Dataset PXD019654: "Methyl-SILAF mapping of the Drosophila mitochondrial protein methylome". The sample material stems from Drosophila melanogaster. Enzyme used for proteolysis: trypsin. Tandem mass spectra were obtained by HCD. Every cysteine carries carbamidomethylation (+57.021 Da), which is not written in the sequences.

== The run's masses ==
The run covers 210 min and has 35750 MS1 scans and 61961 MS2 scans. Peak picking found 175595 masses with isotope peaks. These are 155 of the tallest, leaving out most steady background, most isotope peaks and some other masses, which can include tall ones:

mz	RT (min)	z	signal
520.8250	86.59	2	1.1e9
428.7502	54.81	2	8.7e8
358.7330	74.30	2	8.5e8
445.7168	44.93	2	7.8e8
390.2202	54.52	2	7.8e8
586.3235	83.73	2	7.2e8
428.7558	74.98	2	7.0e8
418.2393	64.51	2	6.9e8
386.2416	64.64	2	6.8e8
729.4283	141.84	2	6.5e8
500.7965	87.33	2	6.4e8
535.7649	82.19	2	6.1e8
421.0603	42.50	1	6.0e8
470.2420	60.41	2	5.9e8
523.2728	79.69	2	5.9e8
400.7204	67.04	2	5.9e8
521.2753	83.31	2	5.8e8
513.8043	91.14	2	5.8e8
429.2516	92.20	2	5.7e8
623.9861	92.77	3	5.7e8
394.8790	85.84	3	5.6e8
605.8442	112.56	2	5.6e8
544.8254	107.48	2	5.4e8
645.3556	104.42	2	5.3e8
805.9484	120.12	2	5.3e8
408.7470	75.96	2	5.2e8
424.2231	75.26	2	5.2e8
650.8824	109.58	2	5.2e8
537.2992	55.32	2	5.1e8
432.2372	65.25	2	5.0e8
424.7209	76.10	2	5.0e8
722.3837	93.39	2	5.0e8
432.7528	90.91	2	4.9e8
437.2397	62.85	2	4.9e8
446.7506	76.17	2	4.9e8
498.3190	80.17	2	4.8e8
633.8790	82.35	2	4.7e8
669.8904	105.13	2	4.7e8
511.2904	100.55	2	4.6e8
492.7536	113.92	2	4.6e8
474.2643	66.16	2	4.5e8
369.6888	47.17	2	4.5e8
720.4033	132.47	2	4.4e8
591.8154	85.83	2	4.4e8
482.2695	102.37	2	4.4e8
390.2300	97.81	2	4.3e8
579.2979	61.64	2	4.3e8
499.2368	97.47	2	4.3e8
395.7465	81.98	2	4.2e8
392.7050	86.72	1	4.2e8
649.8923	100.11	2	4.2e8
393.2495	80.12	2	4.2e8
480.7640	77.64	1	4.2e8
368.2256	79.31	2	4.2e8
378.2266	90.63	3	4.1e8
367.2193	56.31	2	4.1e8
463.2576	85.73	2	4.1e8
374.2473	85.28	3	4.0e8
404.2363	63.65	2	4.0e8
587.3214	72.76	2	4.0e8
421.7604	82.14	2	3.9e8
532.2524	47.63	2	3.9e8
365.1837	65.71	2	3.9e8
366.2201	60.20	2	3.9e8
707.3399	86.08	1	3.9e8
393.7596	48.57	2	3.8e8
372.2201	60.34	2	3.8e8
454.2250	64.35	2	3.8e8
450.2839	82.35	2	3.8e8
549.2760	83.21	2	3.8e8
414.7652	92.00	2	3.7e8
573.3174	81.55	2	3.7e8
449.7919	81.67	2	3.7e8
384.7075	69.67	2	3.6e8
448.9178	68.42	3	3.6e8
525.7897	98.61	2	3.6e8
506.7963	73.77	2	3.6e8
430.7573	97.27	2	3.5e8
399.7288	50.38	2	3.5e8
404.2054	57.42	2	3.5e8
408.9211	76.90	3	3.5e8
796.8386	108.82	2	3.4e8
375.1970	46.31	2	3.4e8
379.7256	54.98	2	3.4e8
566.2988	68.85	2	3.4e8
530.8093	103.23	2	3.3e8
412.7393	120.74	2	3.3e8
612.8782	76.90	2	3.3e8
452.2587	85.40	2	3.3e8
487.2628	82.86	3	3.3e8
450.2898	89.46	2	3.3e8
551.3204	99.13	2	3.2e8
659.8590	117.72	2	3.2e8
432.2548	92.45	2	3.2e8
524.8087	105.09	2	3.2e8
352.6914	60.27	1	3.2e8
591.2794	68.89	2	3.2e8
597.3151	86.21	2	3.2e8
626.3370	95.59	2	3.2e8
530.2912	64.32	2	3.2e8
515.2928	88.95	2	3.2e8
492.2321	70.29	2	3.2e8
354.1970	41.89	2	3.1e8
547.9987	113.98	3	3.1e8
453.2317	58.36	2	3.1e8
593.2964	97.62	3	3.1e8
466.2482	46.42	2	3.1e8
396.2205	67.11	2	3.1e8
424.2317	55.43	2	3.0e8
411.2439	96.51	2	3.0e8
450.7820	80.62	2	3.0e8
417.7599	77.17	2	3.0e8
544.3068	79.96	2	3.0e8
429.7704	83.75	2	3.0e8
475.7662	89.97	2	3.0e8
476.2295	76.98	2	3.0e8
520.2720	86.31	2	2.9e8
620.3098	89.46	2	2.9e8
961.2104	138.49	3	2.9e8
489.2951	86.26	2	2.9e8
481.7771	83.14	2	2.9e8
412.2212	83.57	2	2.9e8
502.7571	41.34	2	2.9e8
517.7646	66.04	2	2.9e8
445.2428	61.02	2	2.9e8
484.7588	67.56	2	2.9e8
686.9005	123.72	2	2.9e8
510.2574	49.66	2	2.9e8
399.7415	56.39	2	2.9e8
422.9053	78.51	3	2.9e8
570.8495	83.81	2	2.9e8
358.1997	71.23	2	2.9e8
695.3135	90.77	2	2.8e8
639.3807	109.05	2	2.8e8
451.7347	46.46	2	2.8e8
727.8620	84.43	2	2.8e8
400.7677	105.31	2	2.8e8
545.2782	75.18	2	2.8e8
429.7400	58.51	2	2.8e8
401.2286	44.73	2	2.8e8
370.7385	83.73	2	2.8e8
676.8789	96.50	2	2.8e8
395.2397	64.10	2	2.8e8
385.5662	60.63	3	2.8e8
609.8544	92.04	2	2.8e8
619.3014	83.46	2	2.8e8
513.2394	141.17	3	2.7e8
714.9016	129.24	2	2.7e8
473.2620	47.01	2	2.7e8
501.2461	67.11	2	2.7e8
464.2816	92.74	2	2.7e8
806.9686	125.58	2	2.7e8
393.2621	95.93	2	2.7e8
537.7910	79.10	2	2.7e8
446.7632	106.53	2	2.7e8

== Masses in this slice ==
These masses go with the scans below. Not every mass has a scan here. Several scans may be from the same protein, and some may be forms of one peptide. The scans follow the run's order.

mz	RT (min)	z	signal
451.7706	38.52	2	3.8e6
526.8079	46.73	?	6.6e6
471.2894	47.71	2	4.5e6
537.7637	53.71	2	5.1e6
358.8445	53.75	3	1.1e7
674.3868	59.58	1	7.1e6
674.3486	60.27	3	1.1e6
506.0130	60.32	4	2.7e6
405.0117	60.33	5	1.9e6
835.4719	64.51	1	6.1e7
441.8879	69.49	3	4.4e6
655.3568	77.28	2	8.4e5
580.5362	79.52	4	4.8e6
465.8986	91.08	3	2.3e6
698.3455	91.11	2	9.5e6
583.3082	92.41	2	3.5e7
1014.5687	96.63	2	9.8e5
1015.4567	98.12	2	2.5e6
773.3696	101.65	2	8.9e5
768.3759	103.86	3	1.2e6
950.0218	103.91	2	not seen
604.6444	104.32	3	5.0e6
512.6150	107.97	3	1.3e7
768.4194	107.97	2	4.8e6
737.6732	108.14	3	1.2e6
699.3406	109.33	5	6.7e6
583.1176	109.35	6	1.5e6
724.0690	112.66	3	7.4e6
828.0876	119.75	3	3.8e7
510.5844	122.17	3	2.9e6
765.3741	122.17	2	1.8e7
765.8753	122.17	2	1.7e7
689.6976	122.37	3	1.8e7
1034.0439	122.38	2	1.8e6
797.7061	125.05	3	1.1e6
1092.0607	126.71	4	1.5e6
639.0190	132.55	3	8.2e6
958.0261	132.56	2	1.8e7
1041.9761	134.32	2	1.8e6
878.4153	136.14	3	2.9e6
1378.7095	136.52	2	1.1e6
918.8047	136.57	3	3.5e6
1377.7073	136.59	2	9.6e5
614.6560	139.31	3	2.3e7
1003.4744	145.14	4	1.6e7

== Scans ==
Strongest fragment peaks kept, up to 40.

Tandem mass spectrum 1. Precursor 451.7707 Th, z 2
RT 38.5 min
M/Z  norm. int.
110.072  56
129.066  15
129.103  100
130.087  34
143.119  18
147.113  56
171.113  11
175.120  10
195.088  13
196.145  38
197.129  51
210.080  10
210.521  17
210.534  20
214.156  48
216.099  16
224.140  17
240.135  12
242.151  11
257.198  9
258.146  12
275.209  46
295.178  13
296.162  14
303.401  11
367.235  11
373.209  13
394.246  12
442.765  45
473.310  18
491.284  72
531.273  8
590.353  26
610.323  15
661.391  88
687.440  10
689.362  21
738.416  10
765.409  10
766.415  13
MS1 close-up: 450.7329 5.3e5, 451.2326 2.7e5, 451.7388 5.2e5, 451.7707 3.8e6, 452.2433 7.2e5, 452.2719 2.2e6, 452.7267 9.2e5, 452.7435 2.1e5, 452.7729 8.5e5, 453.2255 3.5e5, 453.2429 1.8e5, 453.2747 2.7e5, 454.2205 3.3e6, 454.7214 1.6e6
Identified fragments: 129.103 [y1-H2O]; 661.391 [y6]; 491.284 [y4]; 147.113 [y1]; 214.156 [a2]; 275.209 [y2]; 442.765 [p-H2O²⁺]; 130.087 [y1-NH3]; 590.353 [y5]; 143.119 [int(AV-CO)]; 224.140 [b2-H2O]; 610.323 [b6-H2O]; 296.162 [b3-NH3]; 295.178 [b3-H2O]; 258.146 [int(EK)]; 394.246 [b4-H2O]; 240.135 [int(EK-H2O)]; 171.113 [int(AV)]; 242.151 [b2]; 738.416 [b7-H2O]; 257.198 [y2-H2O]
Proposed peptides:
1. QIAVSEKK (0.99)

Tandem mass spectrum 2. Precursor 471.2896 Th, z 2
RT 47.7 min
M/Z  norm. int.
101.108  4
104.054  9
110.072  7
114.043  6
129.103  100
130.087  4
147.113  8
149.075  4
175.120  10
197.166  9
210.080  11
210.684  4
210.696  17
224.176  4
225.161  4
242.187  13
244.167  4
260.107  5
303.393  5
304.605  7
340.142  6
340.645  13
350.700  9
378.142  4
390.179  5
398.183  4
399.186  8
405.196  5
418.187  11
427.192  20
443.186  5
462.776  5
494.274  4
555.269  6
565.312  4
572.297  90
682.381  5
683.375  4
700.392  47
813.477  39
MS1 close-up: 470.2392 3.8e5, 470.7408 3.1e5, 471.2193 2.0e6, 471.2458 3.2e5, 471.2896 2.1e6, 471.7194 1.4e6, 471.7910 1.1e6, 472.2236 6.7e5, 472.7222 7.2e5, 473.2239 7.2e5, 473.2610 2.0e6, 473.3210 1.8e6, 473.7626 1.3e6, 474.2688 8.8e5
Identified fragments: 572.297 [y4]; 700.392 [y5]; 813.477 [y6]; 242.187 [b2]; 175.120 [y1]; 350.700 [y5²⁺]; 555.269 [y4-NH3]; 462.776 [p-NH3²⁺]; 225.161 [b2-NH3]; 398.183 [int(PNW)]; 224.176 [b2-H2O]; 101.108 [a1]
Proposed peptides:
1. KLKPNWR (0.99)

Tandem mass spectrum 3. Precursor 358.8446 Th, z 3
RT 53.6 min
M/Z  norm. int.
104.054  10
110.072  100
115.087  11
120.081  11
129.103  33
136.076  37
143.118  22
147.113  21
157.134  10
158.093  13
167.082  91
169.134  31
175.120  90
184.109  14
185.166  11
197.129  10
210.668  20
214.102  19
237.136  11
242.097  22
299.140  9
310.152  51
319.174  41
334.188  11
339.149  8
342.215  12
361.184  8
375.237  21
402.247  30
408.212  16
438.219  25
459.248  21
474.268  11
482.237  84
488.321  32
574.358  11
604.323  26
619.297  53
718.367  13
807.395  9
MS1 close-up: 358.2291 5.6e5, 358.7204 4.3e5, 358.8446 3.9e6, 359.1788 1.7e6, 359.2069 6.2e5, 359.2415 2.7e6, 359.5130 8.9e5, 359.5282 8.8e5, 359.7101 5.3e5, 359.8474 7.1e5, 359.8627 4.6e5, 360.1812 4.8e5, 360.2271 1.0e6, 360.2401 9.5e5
Identified fragments: 110.072 [Imm-H]; 175.120 [y1]; 482.237 [y4]; 619.297 [y5]; 310.152 [y5²⁺]; 319.174 [y3]; 136.076 [Imm-Y]; 169.134 [int(PV-CO)]; 438.219 [b4-H2O]; 242.097 [b2-H2O]; 408.212 [y7²⁺]; 158.093 [y1-NH3]; 718.367 [y6]; 237.136 [int(VH)]; 334.188 [int(PVH)]; 197.129 [int(PV)]; 104.054 [Imm-M]; 339.149 [b3-H2O]
Proposed peptides:
1. QMPVHYGSR (0.99)

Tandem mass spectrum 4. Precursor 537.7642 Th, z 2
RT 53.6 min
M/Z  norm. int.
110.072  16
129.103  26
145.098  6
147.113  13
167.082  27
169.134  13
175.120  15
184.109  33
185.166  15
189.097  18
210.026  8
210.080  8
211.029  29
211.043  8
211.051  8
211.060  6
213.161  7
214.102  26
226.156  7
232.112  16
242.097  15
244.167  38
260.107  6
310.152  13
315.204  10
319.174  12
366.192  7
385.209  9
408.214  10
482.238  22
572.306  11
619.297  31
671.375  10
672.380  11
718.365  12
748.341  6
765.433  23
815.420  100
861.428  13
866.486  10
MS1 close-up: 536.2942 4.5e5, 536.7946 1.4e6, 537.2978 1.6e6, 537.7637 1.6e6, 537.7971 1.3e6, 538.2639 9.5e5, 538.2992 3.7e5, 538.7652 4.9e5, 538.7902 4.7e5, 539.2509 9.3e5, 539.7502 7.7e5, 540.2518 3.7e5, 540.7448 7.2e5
Same neutral mass as scan 3, in a different charge state and at about the same time. The peaks in common include that scan's y1, y3, y4, y5, y5²⁺, y6 and y7²⁺.
Identified fragments: 815.420 [y7]; 619.297 [y5]; 482.238 [y4]; 232.112 [a2]; 110.072 [Imm-H]; 175.120 [y1]; 242.097 [b2-H2O]; 310.152 [y5²⁺]; 319.174 [y3]; 718.365 [y6]; 408.214 [y7²⁺]; 260.107 [b2]
Proposed peptides:
1. QMPVHYGSR (0.99)

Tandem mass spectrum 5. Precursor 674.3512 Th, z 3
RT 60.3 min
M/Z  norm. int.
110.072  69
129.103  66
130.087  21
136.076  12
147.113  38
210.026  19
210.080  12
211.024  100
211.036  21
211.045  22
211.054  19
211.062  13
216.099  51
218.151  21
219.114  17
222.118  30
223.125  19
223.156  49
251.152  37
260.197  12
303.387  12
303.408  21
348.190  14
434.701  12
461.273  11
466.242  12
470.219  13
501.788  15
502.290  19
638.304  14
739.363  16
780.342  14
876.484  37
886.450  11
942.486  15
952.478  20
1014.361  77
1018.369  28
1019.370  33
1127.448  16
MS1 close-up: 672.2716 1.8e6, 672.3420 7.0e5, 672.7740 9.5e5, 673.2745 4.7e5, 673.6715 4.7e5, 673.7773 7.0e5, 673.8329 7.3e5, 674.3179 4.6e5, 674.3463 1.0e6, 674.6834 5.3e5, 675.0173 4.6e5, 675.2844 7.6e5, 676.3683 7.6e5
Identified fragments: 110.072 [Imm-H]; 129.103 [y1-H2O]; 223.156 [a2]; 147.113 [y1]; 876.484 [y7]; 251.152 [b2]; 130.087 [y1-NH3]; 942.486 [y15²⁺]; 136.076 [Imm-Y]; 466.242 [int(EAHK)]
Proposed peptides:
1. HIEAHKEHYPLKDFEK (0.90)
Further peaks fit a co-eluting peptide: GTRGEHTEAEGGVYDISNK [z=3] - 348.190 [y3]; 461.273 [y4]; 638.304 [b6]; 739.363 [y6]; 952.478 [y9]

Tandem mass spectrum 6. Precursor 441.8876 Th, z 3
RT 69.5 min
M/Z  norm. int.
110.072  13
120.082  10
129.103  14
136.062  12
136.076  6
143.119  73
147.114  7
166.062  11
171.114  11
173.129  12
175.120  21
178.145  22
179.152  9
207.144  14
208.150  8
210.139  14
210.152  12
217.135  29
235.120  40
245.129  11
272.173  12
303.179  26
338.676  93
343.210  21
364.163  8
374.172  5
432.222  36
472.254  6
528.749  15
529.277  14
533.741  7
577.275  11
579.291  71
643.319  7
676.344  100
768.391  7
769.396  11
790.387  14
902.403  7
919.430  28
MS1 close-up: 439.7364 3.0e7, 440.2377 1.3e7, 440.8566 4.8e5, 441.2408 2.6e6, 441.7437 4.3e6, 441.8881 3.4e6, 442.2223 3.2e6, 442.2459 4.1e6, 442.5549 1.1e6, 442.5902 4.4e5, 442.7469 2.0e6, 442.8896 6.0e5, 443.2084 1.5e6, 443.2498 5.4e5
Identified fragments: 143.119 [a2]; 919.430 [y8]; 343.210 [y3]; 175.120 [y1]; 528.749 [y9²⁺]; 790.387 [y7]; 529.277 [y5]; 110.072 [Imm-H]; 272.173 [y2]; 577.275 [y10²⁺]; 171.114 [b2]; 120.082 [Imm-F]; 364.163 [int(PHE)]; 902.403 [y8-NH3]; 643.319 [y6]; 472.254 [y4]
Proposed peptides:
1. GIPHEFNGEAPR (0.99)

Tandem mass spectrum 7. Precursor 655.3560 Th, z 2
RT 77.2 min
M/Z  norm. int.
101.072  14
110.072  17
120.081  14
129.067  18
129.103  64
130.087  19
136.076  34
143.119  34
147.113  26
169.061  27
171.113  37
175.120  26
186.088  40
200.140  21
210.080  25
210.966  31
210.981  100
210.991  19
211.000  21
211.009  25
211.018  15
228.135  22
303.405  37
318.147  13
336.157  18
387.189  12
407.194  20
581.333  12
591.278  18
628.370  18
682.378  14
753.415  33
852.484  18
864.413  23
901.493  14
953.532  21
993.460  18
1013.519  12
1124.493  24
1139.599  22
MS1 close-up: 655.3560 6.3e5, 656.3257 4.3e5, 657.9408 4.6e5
Identified fragments: 129.103 [y1-H2O]; 171.113 [b2]; 143.119 [a2]; 136.076 [Imm-Y]; 753.415 [y7]; 147.113 [y1]; 1139.599 [y11]; 228.135 [b3]; 200.140 [a3]; 953.532 [y9]; 130.087 [y1-NH3]; 852.484 [y8]; 682.378 [y6]; 387.189 [int(GETV)]; 581.333 [y5]
Proposed peptides:
1. VAGETVATGTYLK (0.99)

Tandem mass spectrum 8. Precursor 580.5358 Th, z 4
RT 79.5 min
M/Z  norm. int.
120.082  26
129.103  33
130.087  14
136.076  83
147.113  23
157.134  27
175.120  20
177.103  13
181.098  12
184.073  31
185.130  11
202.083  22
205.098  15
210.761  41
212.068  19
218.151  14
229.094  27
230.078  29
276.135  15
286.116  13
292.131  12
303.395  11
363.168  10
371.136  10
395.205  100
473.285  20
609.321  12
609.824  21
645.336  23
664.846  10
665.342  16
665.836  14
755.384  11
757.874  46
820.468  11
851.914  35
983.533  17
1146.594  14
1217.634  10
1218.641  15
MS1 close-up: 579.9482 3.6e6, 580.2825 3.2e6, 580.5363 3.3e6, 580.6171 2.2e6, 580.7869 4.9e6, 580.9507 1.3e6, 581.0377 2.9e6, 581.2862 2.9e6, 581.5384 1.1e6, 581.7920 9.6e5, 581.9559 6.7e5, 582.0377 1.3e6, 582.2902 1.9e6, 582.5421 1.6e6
Identified fragments: 136.076 [Imm-Y]; 757.874 [y14²⁺]; 851.914 [y16²⁺]; 229.094 [b2]; 120.082 [Imm-F]; 645.336 [y7]; 175.120 [y1]; 473.285 [y5]; 212.068 [b2-NH3]; 276.135 [int(GFA)]; 665.836 [y12²⁺]; 286.116 [b3]
Proposed peptides:
1. NNGFAISTPSHEQYKGDGIAGR (0.90)
Further peaks fit a co-eluting peptide: NDYQAYYYRPSVAK [z=3] - 147.113 [y1]; 218.151 [y2]; 230.078 [b2]; 820.468 [y7]; 983.533 [y8]; 1146.594 [y9]; 1217.634 [y10]

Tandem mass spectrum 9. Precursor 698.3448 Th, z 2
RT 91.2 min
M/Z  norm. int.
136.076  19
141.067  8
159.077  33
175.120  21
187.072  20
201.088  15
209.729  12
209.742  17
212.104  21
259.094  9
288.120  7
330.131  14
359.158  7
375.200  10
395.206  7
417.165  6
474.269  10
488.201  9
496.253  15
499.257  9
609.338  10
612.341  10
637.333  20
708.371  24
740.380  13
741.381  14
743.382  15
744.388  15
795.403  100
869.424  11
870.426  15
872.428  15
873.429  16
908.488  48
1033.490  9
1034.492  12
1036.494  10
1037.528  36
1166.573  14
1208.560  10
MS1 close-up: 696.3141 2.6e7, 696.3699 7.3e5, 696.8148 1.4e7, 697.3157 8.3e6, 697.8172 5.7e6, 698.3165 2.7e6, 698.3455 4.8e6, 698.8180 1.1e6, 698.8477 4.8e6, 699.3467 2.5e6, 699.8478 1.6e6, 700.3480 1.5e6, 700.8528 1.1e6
Identified fragments: 795.403 [y7]; 908.488 [y8]; 1037.528 [y9]; 159.077 [b2]; 708.371 [y6]; 175.120 [y1]; 212.104 [b3-H2O]; 637.333 [y5]; 136.076 [Imm-Y]; 201.088 [int(AE)]; 330.131 [int(AEE)]; 1166.573 [y10]; 375.200 [y3]; 474.269 [y4]; 488.201 [b5]; 259.094 [int(EE)]; 141.067 [b2-H2O]; 359.158 [b4]; 288.120 [int(SAE)]; 417.165 [int(SAEE)]
Proposed peptides:
1. ASAEEISAYVAER (0.99)

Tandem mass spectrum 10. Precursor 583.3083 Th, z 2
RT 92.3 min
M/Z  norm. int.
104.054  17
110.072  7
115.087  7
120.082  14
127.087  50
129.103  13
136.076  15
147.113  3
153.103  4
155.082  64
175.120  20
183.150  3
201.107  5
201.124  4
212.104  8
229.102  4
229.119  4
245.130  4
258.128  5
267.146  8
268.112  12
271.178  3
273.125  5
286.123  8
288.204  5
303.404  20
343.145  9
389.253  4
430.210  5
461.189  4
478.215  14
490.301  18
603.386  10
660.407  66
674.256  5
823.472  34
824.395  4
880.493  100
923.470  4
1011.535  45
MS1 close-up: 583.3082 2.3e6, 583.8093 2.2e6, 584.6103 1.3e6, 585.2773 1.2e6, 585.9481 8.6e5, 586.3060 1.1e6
Identified fragments: 880.493 [y8]; 660.407 [y6]; 155.082 [b2]; 127.087 [a2]; 1011.535 [y9]; 823.472 [y7]; 175.120 [y1]; 490.301 [y4]; 104.054 [Imm-M]; 136.076 [Imm-Y]; 268.112 [b3-H2O]; 603.386 [y5]; 343.145 [b4]; 286.123 [b3]; 201.107 [int(PM-CO)]; 288.204 [y2]; 258.128 [a3]; 389.253 [y3]; 229.102 [int(PM)]; 271.178 [y2-NH3]
Proposed peptides:
1. GPMGYGITTIR (0.99)

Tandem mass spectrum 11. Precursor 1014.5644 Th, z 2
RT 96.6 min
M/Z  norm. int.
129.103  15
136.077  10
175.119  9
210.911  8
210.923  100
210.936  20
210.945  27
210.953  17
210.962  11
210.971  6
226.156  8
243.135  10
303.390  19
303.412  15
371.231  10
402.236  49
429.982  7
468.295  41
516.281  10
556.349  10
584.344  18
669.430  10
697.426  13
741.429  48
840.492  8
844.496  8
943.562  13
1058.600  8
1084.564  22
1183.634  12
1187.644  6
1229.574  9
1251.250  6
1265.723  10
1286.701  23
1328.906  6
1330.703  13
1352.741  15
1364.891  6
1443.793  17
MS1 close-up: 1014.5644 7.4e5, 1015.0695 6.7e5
Identified fragments: 402.236 [y4]; 741.429 [y7]; 1286.701 [b12]; 1084.564 [y10]; 584.344 [b6]; 1443.793 [y13]; 129.103 [y1-H2O]; 697.426 [b7]; 943.562 [b9]; 1330.703 [y12]; 1183.634 [y11]; 371.231 [b3]; 516.281 [y5]; 243.135 [int(LE)]; 669.430 [a7]; 556.349 [a6]; 840.492 [y8]; 1058.600 [b10]; 226.156 [int(PK)]; 844.496 [b8]; 1187.644 [b11]
Proposed peptides:
1. KLEGGVIFVDEVPKNPTGK picked at isotope +1 (0.99)

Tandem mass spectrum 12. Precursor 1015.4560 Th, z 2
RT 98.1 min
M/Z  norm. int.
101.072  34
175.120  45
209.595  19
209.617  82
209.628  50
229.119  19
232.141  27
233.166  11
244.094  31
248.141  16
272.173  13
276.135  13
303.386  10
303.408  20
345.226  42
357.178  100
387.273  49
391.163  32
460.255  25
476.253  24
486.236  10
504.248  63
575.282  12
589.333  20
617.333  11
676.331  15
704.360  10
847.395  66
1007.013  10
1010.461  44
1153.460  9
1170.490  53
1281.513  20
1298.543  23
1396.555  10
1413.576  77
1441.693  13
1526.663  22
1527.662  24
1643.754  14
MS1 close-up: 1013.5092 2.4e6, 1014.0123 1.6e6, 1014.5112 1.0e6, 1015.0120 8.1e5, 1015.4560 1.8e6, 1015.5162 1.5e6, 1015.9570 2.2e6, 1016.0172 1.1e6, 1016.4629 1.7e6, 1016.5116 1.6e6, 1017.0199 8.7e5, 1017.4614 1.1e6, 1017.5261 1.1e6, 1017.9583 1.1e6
Identified fragments: 357.178 [b3]; 1413.576 [y12]; 847.395 [y8]; 504.248 [b4]; 1170.490 [y10]; 175.120 [y1]; 1010.461 [y9]; 345.226 [y3]; 101.072 [Imm-Q]; 391.163 [int(DQF)]; 244.094 [int(DQ)]; 232.141 [y2]; 460.255 [y4]; 1527.662 [y13+i]; 476.253 [a4]; 1298.543 [y11]; 1526.663 [y13]; 589.333 [a5]; 1281.513 [y11-NH3]; 229.119 [b2]; 248.141 [int(QF-CO)]; 676.331 [y6]; 276.135 [int(QF)]; 575.282 [y5]; 617.333 [b5]; 486.236 [b4-H2O]; 1396.555 [y12-NH3]; 1153.460 [y10-NH3]
Proposed peptides:
1. IDQFIDQCYGNTDDLGR (0.99)

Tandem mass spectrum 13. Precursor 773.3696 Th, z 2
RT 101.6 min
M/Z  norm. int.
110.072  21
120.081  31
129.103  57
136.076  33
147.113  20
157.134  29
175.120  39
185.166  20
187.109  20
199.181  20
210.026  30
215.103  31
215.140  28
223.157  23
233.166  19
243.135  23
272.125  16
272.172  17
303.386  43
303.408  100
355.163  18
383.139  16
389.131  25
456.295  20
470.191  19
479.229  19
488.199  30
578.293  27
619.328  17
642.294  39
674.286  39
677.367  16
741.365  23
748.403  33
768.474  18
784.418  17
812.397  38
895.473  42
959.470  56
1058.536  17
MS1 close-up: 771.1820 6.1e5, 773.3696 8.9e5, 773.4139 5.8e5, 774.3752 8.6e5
Identified fragments: 129.103 [y1-H2O]; 959.470 [y8]; 895.473 [y8-CH4SO]; 642.294 [y5]; 812.397 [y7]; 748.403 [y7-CH4SO]; 136.076 [Imm-Y]; 215.103 [b2]; 120.081 [Imm-F]; 488.199 [b5]; 578.293 [y5-CH4SO]; 389.131 [int(DGTD)]; 741.365 [y6]; 147.113 [y1]; 187.109 [a2]; 470.191 [b5-H2O]; 479.229 [y4]; 355.163 [b4-H2O]; 1058.536 [y9]; 677.367 [y6-CH4SO]; 272.125 [b3]
Proposed peptides:
1. VDGTDVFAVYNAM[Oxidation]K (0.99)

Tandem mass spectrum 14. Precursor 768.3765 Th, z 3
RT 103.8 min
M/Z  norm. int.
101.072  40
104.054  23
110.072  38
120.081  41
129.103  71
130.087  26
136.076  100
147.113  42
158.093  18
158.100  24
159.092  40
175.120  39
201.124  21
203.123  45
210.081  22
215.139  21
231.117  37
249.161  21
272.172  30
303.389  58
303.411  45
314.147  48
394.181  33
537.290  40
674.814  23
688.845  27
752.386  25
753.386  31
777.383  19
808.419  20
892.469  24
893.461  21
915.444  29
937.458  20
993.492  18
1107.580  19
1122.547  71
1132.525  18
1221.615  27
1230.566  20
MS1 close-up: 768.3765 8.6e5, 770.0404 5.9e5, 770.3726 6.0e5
Identified fragments: 136.076 [Imm-Y]; 203.123 [a2]; 159.092 [Imm-W]; 537.290 [y4]; 101.072 [Imm-Q]; 175.120 [y1]; 110.072 [Imm-H]; 231.117 [b2]; 394.181 [b3]; 915.444 [y8]; 752.386 [y7]; 104.054 [Imm-M]; 1230.566 [y10]; 158.093 [y1-NH3]
Proposed peptides:
1. MVYLQQPAAAEWYGSAPHQR (0.90)

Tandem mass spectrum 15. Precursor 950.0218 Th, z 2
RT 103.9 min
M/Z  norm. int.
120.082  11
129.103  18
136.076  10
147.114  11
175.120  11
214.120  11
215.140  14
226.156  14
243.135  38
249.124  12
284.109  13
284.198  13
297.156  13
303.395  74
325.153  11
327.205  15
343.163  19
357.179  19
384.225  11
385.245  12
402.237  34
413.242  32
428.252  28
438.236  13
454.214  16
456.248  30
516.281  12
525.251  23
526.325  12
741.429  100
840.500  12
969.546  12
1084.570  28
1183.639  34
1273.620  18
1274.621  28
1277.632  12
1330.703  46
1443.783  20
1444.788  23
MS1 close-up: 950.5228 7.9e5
Identified fragments: 741.429 [y7]; 1330.703 [y12]; 243.135 [b2]; 402.237 [y4]; 1183.639 [y11]; 456.248 [b5]; 1084.570 [y10]; 428.252 [a5]; 1444.788 [y13+i]; 1443.783 [y13]; 357.179 [b4]; 343.163 [int(EGGV)]; 129.103 [y1-H2O]; 327.205 [int(GGVI)]; 215.140 [a2]; 226.156 [int(PK)]; 438.236 [b5-H2O]; 969.546 [y9]; 516.281 [y5]; 840.500 [y8]; 147.114 [y1]; 214.120 [int(GGV)]; 120.082 [Imm-F]; 384.225 [y4-H2O]
Proposed peptides:
1. LEGGVIFVDEVPKNPTGK (0.99)

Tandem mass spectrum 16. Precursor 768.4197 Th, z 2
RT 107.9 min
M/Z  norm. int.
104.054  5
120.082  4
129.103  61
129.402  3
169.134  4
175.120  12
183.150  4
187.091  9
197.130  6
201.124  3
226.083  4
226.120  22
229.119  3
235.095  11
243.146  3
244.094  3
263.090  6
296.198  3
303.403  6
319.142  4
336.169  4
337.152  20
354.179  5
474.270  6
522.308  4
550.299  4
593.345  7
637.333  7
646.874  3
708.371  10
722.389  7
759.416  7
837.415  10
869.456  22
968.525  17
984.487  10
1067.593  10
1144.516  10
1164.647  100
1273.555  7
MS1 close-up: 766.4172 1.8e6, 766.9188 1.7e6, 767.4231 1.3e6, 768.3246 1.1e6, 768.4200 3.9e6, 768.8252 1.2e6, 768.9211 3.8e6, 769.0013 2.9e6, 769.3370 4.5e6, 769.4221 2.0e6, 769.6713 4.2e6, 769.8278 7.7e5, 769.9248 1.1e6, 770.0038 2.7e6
Identified fragments: 1164.647 [y10]; 869.456 [y7]; 968.525 [y8]; 175.120 [y1]; 1067.593 [y9]; 759.416 [p-H2O²⁺]; 593.345 [y5]; 722.389 [y6]; 197.130 [int(PV)]; 354.179 [b3-H2O]; 226.083 [b2-H2O]; 169.134 [int(PV-CO)]; 522.308 [y4]; 120.082 [Imm-F]; 550.299 [b5-H2O]; 646.874 [y11²⁺]; 244.094 [b2]; 243.146 [int(NK)]; 296.198 [int(PVV)]
Proposed peptides:
1. ENKPVVFEALAYR (0.99)
Further peaks fit a co-eluting peptide: MMECFEAYGLER [z=2] - 263.090 [b2]; 474.270 [y4]; 637.333 [y5]; 708.371 [y6]; 837.415 [y7]; 984.487 [y8]; 1144.516 [y9]; 1273.555 [y10]

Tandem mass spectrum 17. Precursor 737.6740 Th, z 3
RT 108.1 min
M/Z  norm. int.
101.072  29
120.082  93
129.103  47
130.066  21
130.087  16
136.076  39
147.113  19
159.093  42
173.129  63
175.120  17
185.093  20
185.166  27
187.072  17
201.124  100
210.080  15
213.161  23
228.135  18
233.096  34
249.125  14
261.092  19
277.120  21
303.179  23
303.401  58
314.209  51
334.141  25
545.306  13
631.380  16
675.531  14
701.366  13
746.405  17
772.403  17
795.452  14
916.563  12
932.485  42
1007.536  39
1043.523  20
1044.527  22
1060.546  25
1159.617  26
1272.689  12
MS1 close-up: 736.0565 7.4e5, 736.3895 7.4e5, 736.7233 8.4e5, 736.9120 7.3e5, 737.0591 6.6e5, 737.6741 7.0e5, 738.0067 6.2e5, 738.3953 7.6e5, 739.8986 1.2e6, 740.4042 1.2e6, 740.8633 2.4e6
Identified fragments: 120.082 [Imm-F]; 1007.536 [y8]; 136.076 [Imm-Y]; 233.096 [a2]; 101.072 [Imm-Q]; 334.141 [int(FEG)]; 303.179 [y2]; 261.092 [b2]; 175.120 [y1]; 795.452 [y6]; 545.306 [y4]
Proposed peptides:
1. EMFEGVYAEM[Oxidation]PDHLIEQR picked at isotope +1 (0.85)

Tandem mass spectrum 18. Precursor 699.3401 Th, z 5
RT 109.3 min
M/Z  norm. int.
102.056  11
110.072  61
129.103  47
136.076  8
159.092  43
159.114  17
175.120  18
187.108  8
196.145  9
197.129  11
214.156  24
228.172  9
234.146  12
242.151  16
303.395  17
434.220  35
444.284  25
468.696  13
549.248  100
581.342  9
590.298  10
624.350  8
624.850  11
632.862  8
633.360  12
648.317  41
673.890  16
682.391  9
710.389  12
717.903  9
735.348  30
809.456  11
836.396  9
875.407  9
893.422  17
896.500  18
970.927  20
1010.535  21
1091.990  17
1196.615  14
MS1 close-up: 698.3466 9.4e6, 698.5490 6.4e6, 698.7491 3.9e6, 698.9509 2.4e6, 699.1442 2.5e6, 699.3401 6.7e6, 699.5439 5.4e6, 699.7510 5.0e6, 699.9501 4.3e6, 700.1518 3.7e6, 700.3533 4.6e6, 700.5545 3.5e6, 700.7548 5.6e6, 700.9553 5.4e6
Identified fragments: 110.072 [Imm-H]; 129.103 [a2]; 159.092 [Imm-W]; 444.284 [y4]; 1010.535 [y9]; 970.927 [b18²⁺]; 896.500 [y8]; 159.114 [int(SV-CO)]; 1091.990 [b20²⁺]; 1196.615 [y10]; 468.696 [b9²⁺]; 234.146 [y2]; 710.389 [y6]; 102.056 [Imm-E]; 809.456 [y7]; 590.298 [y10-NH3²⁺]; 581.342 [y5]; 136.076 [Imm-Y]; 187.108 [int(SV)]
Proposed peptides:
1. VGHHSTSDDSTAYRPAEEIEIWNSVEHPISK picked at isotope +1 (0.90)

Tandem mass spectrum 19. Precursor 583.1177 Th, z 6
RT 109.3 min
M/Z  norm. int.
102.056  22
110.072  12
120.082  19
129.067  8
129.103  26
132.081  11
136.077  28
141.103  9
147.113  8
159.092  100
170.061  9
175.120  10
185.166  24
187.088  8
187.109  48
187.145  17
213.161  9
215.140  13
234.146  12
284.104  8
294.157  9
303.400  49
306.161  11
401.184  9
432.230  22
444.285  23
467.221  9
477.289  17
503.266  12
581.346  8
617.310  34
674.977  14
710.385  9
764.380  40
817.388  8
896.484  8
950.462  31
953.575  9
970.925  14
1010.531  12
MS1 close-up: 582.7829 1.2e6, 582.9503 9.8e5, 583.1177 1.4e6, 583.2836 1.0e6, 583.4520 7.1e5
Identified fragments: 159.092 [Imm-W]; 136.077 [Imm-Y]; 129.103 [a2]; 444.285 [y4]; 102.056 [Imm-E]; 970.925 [b18²⁺]; 110.072 [Imm-H]; 234.146 [y2]; 1010.531 [y9]; 294.157 [b3]; 710.385 [y6]; 896.484 [y8]; 147.113 [y1]; 581.346 [y5]
Proposed peptides:
1. VGHHSTSDDSTAYRPAEEIEIWNSVEHPISK picked at isotope +2 (0.90)

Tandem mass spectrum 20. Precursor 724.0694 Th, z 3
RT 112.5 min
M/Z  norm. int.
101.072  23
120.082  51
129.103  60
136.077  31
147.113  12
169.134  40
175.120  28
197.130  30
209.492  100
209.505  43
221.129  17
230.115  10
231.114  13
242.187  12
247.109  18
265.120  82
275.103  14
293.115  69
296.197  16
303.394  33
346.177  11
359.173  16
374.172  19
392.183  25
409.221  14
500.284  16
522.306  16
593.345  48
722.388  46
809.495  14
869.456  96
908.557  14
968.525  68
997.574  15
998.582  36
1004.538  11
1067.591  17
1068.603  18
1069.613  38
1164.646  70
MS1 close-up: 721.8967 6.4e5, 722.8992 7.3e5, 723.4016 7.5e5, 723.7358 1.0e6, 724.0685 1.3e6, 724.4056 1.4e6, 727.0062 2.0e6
Identified fragments: 869.456 [y7]; 265.120 [a2]; 1164.646 [y10]; 293.115 [b2]; 968.525 [y8]; 120.082 [Imm-F]; 593.345 [y5]; 722.388 [y6]; 169.134 [int(PV-CO)]; 1069.613 [y9+2i]; 136.077 [Imm-Y]; 197.130 [int(PV)]; 175.120 [y1]; 392.183 [b3]; 374.172 [b3-H2O]; 1068.603 [y9+i]; 1067.591 [y9]; 522.306 [y4]; 296.197 [int(PVV)]; 500.284 [int(KENK)]; 409.221 [y3]; 275.103 [b2-H2O]; 242.187 [int(LK)]; 1004.538 [b8]
Proposed peptides:
1. EYVLKENKPVVFEALAYR picked at isotope +2 (0.99)

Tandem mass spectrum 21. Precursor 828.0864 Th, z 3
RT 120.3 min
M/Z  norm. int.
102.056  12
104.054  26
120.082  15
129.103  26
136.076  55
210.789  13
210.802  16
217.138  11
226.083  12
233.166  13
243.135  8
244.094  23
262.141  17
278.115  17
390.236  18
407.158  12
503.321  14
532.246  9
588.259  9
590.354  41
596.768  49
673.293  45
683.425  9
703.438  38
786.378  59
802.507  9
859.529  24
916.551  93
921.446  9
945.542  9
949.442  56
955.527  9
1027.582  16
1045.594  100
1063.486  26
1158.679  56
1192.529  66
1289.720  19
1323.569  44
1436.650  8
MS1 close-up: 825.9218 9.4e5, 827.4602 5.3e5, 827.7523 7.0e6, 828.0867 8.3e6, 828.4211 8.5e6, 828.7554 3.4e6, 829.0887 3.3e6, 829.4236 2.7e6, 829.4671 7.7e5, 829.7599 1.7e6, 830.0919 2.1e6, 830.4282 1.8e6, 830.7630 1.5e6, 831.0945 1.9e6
Identified fragments: no assignments
Proposed peptides: unidentified

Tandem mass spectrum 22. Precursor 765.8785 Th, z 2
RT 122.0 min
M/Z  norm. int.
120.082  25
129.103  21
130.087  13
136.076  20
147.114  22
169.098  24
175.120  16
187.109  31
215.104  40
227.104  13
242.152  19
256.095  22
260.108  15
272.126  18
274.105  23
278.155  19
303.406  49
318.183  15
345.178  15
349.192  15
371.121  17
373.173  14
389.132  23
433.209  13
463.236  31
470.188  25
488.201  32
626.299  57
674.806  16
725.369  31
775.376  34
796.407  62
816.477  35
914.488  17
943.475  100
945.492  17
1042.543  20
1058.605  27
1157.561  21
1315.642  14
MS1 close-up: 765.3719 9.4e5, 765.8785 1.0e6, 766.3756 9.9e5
Identified fragments: 943.475 [y8]; 796.407 [y7]; 626.299 [y5]; 215.104 [b2]; 488.201 [b5]; 187.109 [a2]; 725.369 [y6]; 463.236 [y4]; 120.082 [Imm-F]; 470.188 [b5-H2O]; 389.132 [int(DGTD)]; 274.105 [int(DGT)]; 256.095 [int(DGT-H2O)]; 147.114 [y1]; 129.103 [y1-H2O]; 1157.561 [y10]; 1042.543 [y9]; 136.076 [Imm-Y]; 278.155 [y2]; 272.126 [b3]; 318.183 [int(VFA)]; 345.178 [a4]; 349.192 [y3]; 1315.642 [y12]; 373.173 [b4]; 130.087 [y1-NH3]; 433.209 [int(DVFA)]
Proposed peptides:
1. VDGTDVFAVYNAMK picked at isotope +1 (0.99)

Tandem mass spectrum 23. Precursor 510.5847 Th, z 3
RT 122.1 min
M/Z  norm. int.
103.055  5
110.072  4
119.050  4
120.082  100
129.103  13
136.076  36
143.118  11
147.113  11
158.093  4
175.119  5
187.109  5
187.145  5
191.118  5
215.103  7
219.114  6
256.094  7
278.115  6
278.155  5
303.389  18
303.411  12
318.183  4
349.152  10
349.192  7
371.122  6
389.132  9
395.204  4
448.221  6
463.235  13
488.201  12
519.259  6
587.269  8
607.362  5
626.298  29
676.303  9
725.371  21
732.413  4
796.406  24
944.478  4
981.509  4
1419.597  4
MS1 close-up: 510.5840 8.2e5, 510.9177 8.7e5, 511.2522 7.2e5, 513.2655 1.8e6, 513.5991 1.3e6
Compared with scan 13, this peptide measures about 15.99 Da lighter. The peaks in common include scan 13's b2, b5 and y1. Shifted by that mass: scan 13's y4 to 463.235, y5 to 626.298, y6 to 725.371, y7 to 796.406.
Identified fragments: 120.082 [Imm-F]; 136.076 [Imm-Y]; 626.298 [y5]; 796.406 [y7]; 725.371 [y6]; 129.103 [y1-H2O]; 463.235 [y4]; 488.201 [b5]; 147.113 [y1]; 349.152 [int(YNA)]; 389.132 [int(DGTD)]; 587.269 [b6]; 215.103 [b2]; 349.192 [y3]; 448.221 [int(AVYN)]; 278.115 [int(YN)]; 219.114 [int(FA)]; 187.109 [a2]; 278.155 [y2]; 191.118 [int(FA-CO)]; 318.183 [int(VFA)]
Proposed peptides:
1. VDGTDVFAVYNAMK (0.99)

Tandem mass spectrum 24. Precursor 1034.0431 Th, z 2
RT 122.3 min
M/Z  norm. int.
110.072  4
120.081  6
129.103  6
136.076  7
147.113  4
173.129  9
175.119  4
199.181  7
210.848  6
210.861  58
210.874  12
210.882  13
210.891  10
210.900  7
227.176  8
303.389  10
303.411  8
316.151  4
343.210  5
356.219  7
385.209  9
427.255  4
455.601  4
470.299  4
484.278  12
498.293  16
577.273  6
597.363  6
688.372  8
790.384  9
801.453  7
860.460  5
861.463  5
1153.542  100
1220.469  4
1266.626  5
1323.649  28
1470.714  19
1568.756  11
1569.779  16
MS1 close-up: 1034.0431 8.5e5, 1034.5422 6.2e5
Against scan 6, the neutral mass is about 743.43 Da heavier. The peaks in common include that scan's y1, y3, y7 and y10²⁺.
Identified fragments: 1153.542 [y10]; 1323.649 [y12]; 1470.714 [y13]; 498.293 [b5]; 1569.779 [y14]; 790.384 [y7]; 385.209 [int(LEAA)]; 227.176 [b2]; 801.453 [b8]; 356.219 [b3]; 199.181 [a2]; 120.081 [Imm-F]; 597.363 [b6]; 577.273 [y10²⁺]; 343.210 [y3]; 1266.626 [y11]; 175.119 [y1]; 470.299 [a5]; 110.072 [Imm-H]; 427.255 [b4]
Proposed peptides:
1. ILEAAVFGIPHEFNGEAPR (0.99)

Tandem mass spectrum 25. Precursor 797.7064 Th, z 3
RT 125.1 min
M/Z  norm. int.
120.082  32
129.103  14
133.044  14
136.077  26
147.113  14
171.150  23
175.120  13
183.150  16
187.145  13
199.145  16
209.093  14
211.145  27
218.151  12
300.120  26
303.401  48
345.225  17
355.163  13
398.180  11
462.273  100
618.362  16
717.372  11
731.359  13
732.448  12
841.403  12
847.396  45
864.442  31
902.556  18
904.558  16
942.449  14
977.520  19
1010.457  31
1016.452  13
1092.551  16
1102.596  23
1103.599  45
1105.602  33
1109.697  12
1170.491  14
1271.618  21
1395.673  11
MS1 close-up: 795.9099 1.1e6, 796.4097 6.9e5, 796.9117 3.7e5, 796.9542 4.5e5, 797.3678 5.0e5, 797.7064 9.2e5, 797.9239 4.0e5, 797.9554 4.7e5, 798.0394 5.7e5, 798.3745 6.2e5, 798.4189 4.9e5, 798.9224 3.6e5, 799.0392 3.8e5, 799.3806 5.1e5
Identified fragments: 847.396 [y8]; 120.082 [Imm-F]; 1010.457 [y9]; 864.442 [b7]; 136.077 [Imm-Y]; 977.520 [b8]; 345.225 [y3]; 1092.551 [b9]; 1170.491 [y10]; 133.044 [Imm-C(cam)]; 175.120 [y1]; 717.372 [b6]
Proposed peptides:
1. GFRIDQFIDQCYGNTDDLGR picked at isotope +1 (0.90)

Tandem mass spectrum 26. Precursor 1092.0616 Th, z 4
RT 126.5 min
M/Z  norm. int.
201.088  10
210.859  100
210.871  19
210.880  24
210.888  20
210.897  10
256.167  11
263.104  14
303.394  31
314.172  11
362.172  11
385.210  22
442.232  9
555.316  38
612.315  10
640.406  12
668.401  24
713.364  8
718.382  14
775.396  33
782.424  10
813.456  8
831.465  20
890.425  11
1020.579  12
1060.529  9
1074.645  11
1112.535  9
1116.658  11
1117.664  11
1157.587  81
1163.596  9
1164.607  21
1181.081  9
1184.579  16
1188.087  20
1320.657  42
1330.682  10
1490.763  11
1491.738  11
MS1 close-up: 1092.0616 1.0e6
Identified fragments: no assignments
Proposed peptides: no reliable match

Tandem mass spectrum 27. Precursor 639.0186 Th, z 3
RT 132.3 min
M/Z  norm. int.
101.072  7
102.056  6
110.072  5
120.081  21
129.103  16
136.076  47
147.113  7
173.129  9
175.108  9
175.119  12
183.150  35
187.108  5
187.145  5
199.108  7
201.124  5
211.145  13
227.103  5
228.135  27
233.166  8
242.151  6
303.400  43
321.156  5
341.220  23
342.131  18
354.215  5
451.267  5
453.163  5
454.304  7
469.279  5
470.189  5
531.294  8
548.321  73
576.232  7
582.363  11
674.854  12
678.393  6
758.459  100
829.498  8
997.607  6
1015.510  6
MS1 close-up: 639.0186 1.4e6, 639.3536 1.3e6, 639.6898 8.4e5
Identified fragments: 758.459 [y6]; 548.321 [y4]; 136.076 [Imm-Y]; 183.150 [int(PI-CO)]; 228.135 [b2]; 341.220 [b3]; 342.131 [int(PED)]; 211.145 [int(PI)]; 175.119 [y1]; 582.363 [b5]; 531.294 [y4-NH3]; 829.498 [y7]; 454.304 [b4]; 576.232 [int(PEDYA)]; 199.108 [int(PE-CO)]; 101.072 [Imm-Q]; 242.151 [int(IQ)]; 102.056 [Imm-E]; 227.103 [int(PE)]; 451.267 [y3]; 321.156 [y2-NH3]; 470.189 [int(QPED)]; 469.279 [int(NLIQ)]
Proposed peptides:
1. LNLIQPEDYAPIPIYR (0.99)

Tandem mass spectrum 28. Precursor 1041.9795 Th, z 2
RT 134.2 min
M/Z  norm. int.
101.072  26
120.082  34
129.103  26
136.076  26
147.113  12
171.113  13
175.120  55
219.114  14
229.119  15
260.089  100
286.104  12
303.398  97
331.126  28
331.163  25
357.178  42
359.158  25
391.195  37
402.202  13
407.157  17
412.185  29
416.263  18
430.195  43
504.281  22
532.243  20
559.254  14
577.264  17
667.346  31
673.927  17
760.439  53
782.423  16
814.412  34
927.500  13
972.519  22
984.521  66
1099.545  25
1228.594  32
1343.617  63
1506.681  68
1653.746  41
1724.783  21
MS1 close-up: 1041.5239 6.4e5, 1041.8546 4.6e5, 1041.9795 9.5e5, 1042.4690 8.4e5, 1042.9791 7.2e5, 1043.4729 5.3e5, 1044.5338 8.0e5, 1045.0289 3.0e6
Identified fragments: 260.089 [b3]; 1506.681 [y12]; 984.521 [y8]; 1343.617 [y11]; 175.120 [y1]; 430.195 [b5]; 1653.746 [y13]; 391.195 [y3]; 814.412 [y6]; 120.082 [Imm-F]; 1228.594 [y10]; 667.346 [y5]; 412.185 [b5-H2O]; 136.076 [Imm-Y]; 331.163 [a4]; 1099.545 [y9]; 359.158 [b4]; 504.281 [y4]; 1724.783 [y14]; 577.264 [b6]; 219.114 [int(AF)]; 559.254 [b6-H2O]; 402.202 [a5]; 927.500 [y7]; 171.113 [int(VA)]
Proposed peptides:
1. SGDVAFYDEDGLFYITDR (0.90)

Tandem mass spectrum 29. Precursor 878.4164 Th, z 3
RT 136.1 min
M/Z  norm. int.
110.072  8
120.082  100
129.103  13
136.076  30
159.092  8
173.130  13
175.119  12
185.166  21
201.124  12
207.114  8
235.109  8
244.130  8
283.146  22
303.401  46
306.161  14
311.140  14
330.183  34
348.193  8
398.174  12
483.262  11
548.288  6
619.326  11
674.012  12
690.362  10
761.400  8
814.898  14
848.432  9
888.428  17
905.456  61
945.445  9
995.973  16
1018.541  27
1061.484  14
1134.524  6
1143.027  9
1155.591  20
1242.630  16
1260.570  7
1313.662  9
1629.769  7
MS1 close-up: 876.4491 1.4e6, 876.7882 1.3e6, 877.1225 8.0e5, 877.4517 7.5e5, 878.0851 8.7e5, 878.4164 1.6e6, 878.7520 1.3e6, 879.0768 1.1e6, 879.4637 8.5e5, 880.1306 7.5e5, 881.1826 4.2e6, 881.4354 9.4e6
Identified fragments: 120.082 [Imm-F]; 905.456 [y9]; 330.183 [b3-H2O]; 136.076 [Imm-Y]; 1018.541 [y10]; 283.146 [int(FY-CO)]; 1155.591 [y11]; 888.428 [y17²⁺]; 995.973 [y19²⁺]; 1242.630 [y12]; 311.140 [int(FY)]; 1061.484 [b9]; 814.898 [y16²⁺]; 306.161 [y2]; 173.130 [a2]; 175.119 [y1]; 201.124 [b2]; 398.174 [int(SFY)]; 619.326 [y5]; 690.362 [y6]; 1313.662 [y13]; 848.432 [y8]; 1143.027 [y21²⁺]; 945.445 [y18²⁺]; 348.193 [b3]; 207.114 [int(SF-CO)]; 235.109 [int(SF)]; 110.072 [Imm-H]; 761.400 [y7]; 548.288 [y4]
Proposed peptides:
1. ISFYMTNFGEEASHIGSAAALEMR picked at isotope +1 (0.99)

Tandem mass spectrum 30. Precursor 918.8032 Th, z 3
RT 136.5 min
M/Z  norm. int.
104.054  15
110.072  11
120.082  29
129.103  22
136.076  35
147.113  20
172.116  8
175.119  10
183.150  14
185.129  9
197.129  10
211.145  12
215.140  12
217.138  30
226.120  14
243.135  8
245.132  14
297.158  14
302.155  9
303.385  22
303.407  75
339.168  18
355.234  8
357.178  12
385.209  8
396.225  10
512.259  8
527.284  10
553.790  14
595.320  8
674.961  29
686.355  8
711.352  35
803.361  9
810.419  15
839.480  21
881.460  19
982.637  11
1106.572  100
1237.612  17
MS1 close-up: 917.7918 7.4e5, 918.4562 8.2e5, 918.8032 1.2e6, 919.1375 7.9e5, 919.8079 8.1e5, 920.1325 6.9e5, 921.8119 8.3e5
Identified fragments: 1106.572 [y11]; 136.076 [Imm-Y]; 711.352 [y7]; 120.082 [Imm-F]; 129.103 [y1-H2O]; 147.113 [y1]; 881.460 [y9]; 339.168 [b3-H2O]; 1237.612 [y12]; 810.419 [y8]; 104.054 [Imm-M]; 226.120 [int(PQ)]; 183.150 [int(PL-CO)]; 297.158 [int(PQA)]; 553.790 [y11²⁺]; 357.178 [b3]; 211.145 [int(PL)]; 215.140 [a2]; 527.284 [int(PLSTQ)]; 396.225 [int(PQAV)]; 686.355 [b6-H2O]; 385.209 [int(ISSP)]; 512.259 [y4]; 243.135 [b2]
Proposed peptides:
1. ELNFVTISSPLSTQMPQAVGAAYAMK (0.90)

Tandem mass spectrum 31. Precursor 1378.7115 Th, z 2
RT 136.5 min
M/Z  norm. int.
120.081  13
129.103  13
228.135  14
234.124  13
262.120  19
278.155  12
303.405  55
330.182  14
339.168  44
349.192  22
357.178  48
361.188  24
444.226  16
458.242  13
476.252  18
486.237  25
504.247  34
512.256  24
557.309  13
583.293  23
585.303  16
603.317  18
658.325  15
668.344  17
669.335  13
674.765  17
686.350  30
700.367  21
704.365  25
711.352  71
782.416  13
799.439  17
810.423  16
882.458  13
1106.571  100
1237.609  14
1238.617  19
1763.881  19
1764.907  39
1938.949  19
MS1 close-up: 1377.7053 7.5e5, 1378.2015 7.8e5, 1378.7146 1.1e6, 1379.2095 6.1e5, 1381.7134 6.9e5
Identified fragments: 1106.571 [y11]; 711.352 [y7]; 357.178 [b3]; 339.168 [b3-H2O]; 504.247 [b4]; 686.350 [b6-H2O]; 486.237 [b4-H2O]; 704.365 [b6]; 361.188 [int(NFV)]; 512.256 [y4]; 583.293 [y5]; 349.192 [y3]; 262.120 [int(NF)]; 1238.617 [y12+i]; 1763.881 [y17]; 603.317 [b5]; 476.252 [a4]; 799.439 [b7-H2O]; 810.423 [y8]; 585.303 [b5-H2O]; 658.325 [int(PLSTQM)]; 1237.609 [y12]; 228.135 [int(LN)]; 129.103 [y1-H2O]; 120.081 [Imm-F]; 234.124 [int(NF-CO)]; 278.155 [y2]
Proposed peptides:
1. ELNFVTISSPLSTQMPQAVGAAYAMK picked at isotope +2 (0.99)

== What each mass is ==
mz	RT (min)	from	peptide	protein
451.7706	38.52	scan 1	QIAVSEKK	Bckdha
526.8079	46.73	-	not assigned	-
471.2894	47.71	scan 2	KLKPNWR	Bckdha
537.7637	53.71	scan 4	QMPVHYGSR	Bckdha
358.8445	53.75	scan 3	QMPVHYGSR	Bckdha
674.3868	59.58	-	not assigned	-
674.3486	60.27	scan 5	HIEAHKEHYPLKDFEK	Bckdha
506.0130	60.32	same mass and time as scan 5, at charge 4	HIEAHKEHYPLKDFEK	Bckdha
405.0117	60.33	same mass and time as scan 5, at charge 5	HIEAHKEHYPLKDFEK	Bckdha
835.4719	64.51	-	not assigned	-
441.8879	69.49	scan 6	GIPHEFNGEAPR	pdgy
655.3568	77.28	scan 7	VAGETVATGTYLK	RE13370p (Q9VNS3)
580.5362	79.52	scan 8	NNGFAISTPSHEQYKGDGIAGR	Bckdha
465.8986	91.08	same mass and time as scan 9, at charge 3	ASAEEISAYVAER	pdgy
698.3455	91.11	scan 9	ASAEEISAYVAER	pdgy
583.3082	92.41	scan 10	GPMGYGITTIR	Bckdha
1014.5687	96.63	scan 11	KLEGGVIFVDEVPKNPTGK picked at isotope +1	pdgy
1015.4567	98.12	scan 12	IDQFIDQCYGNTDDLGR	Bckdha
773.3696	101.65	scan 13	VDGTDVFAVYNAM[Oxidation]K	Bckdha
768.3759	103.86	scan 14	MVYLQQPAAAEWYGSAPHQR	RE13370p (Q9VNS3)
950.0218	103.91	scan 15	LEGGVIFVDEVPKNPTGK	pdgy
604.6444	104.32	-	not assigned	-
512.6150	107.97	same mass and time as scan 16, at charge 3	ENKPVVFEALAYR	Bckdha
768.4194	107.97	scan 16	ENKPVVFEALAYR	Bckdha
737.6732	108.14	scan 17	EMFEGVYAEM[Oxidation]PDHLIEQR picked at isotope +1	Bckdha
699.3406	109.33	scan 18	VGHHSTSDDSTAYRPAEEIEIWNSVEHPISK picked at isotope +1	Bckdha
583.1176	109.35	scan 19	VGHHSTSDDSTAYRPAEEIEIWNSVEHPISK picked at isotope +2	Bckdha
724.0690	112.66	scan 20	EYVLKENKPVVFEALAYR picked at isotope +2	Bckdha
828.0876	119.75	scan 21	not assigned	-
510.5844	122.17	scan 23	VDGTDVFAVYNAMK	Bckdha
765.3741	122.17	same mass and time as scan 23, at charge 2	VDGTDVFAVYNAMK	Bckdha
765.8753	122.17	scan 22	VDGTDVFAVYNAMK picked at isotope +1	Bckdha
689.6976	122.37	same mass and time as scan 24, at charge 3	ILEAAVFGIPHEFNGEAPR	pdgy
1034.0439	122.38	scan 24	ILEAAVFGIPHEFNGEAPR	pdgy
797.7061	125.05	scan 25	GFRIDQFIDQCYGNTDDLGR picked at isotope +1	Bckdha
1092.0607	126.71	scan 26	not assigned	-
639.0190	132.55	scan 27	LNLIQPEDYAPIPIYR	Bckdha
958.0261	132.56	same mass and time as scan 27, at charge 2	LNLIQPEDYAPIPIYR	Bckdha
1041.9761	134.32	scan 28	SGDVAFYDEDGLFYITDR	pdgy
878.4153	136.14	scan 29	ISFYMTNFGEEASHIGSAAALEMR picked at isotope +1	Bckdha
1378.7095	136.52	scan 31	ELNFVTISSPLSTQMPQAVGAAYAMK picked at isotope +2	Bckdha
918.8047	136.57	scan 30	ELNFVTISSPLSTQMPQAVGAAYAMK	Bckdha
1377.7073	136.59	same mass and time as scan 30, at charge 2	ELNFVTISSPLSTQMPQAVGAAYAMK	Bckdha
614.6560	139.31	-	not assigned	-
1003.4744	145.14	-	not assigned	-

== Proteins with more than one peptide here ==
- Scans 1, 2, 3, 4, 5, 8, 10, 12, 13, 16, 17, 18, 19, 20, 22, 23, 25, 27, 29, 30 and 31: 16 peptides of 2-oxoisovalerate dehydrogenase subunit alpha (Bckdha, Q9VHB8). These scans cover residues 57-72, 120-143, 160-179, 182-216, 259-305, 309-357, 387-418 and 424-439 of its 439 residues.
- Scans 6, 9, 11, 15, 24 and 28: 6 peptides of Luciferin 4-monooxygenase (pdgy, Q9VXZ8). These scans cover residues 476-493, 520-538, 549-561 and 567-585 of its 597 residues.
- Scans 7 and 14: 2 peptides of RE13370p (Dmel\CG11370, Q9VNS3). These scans cover residues 28-47 and 71-83 of its 346 residues.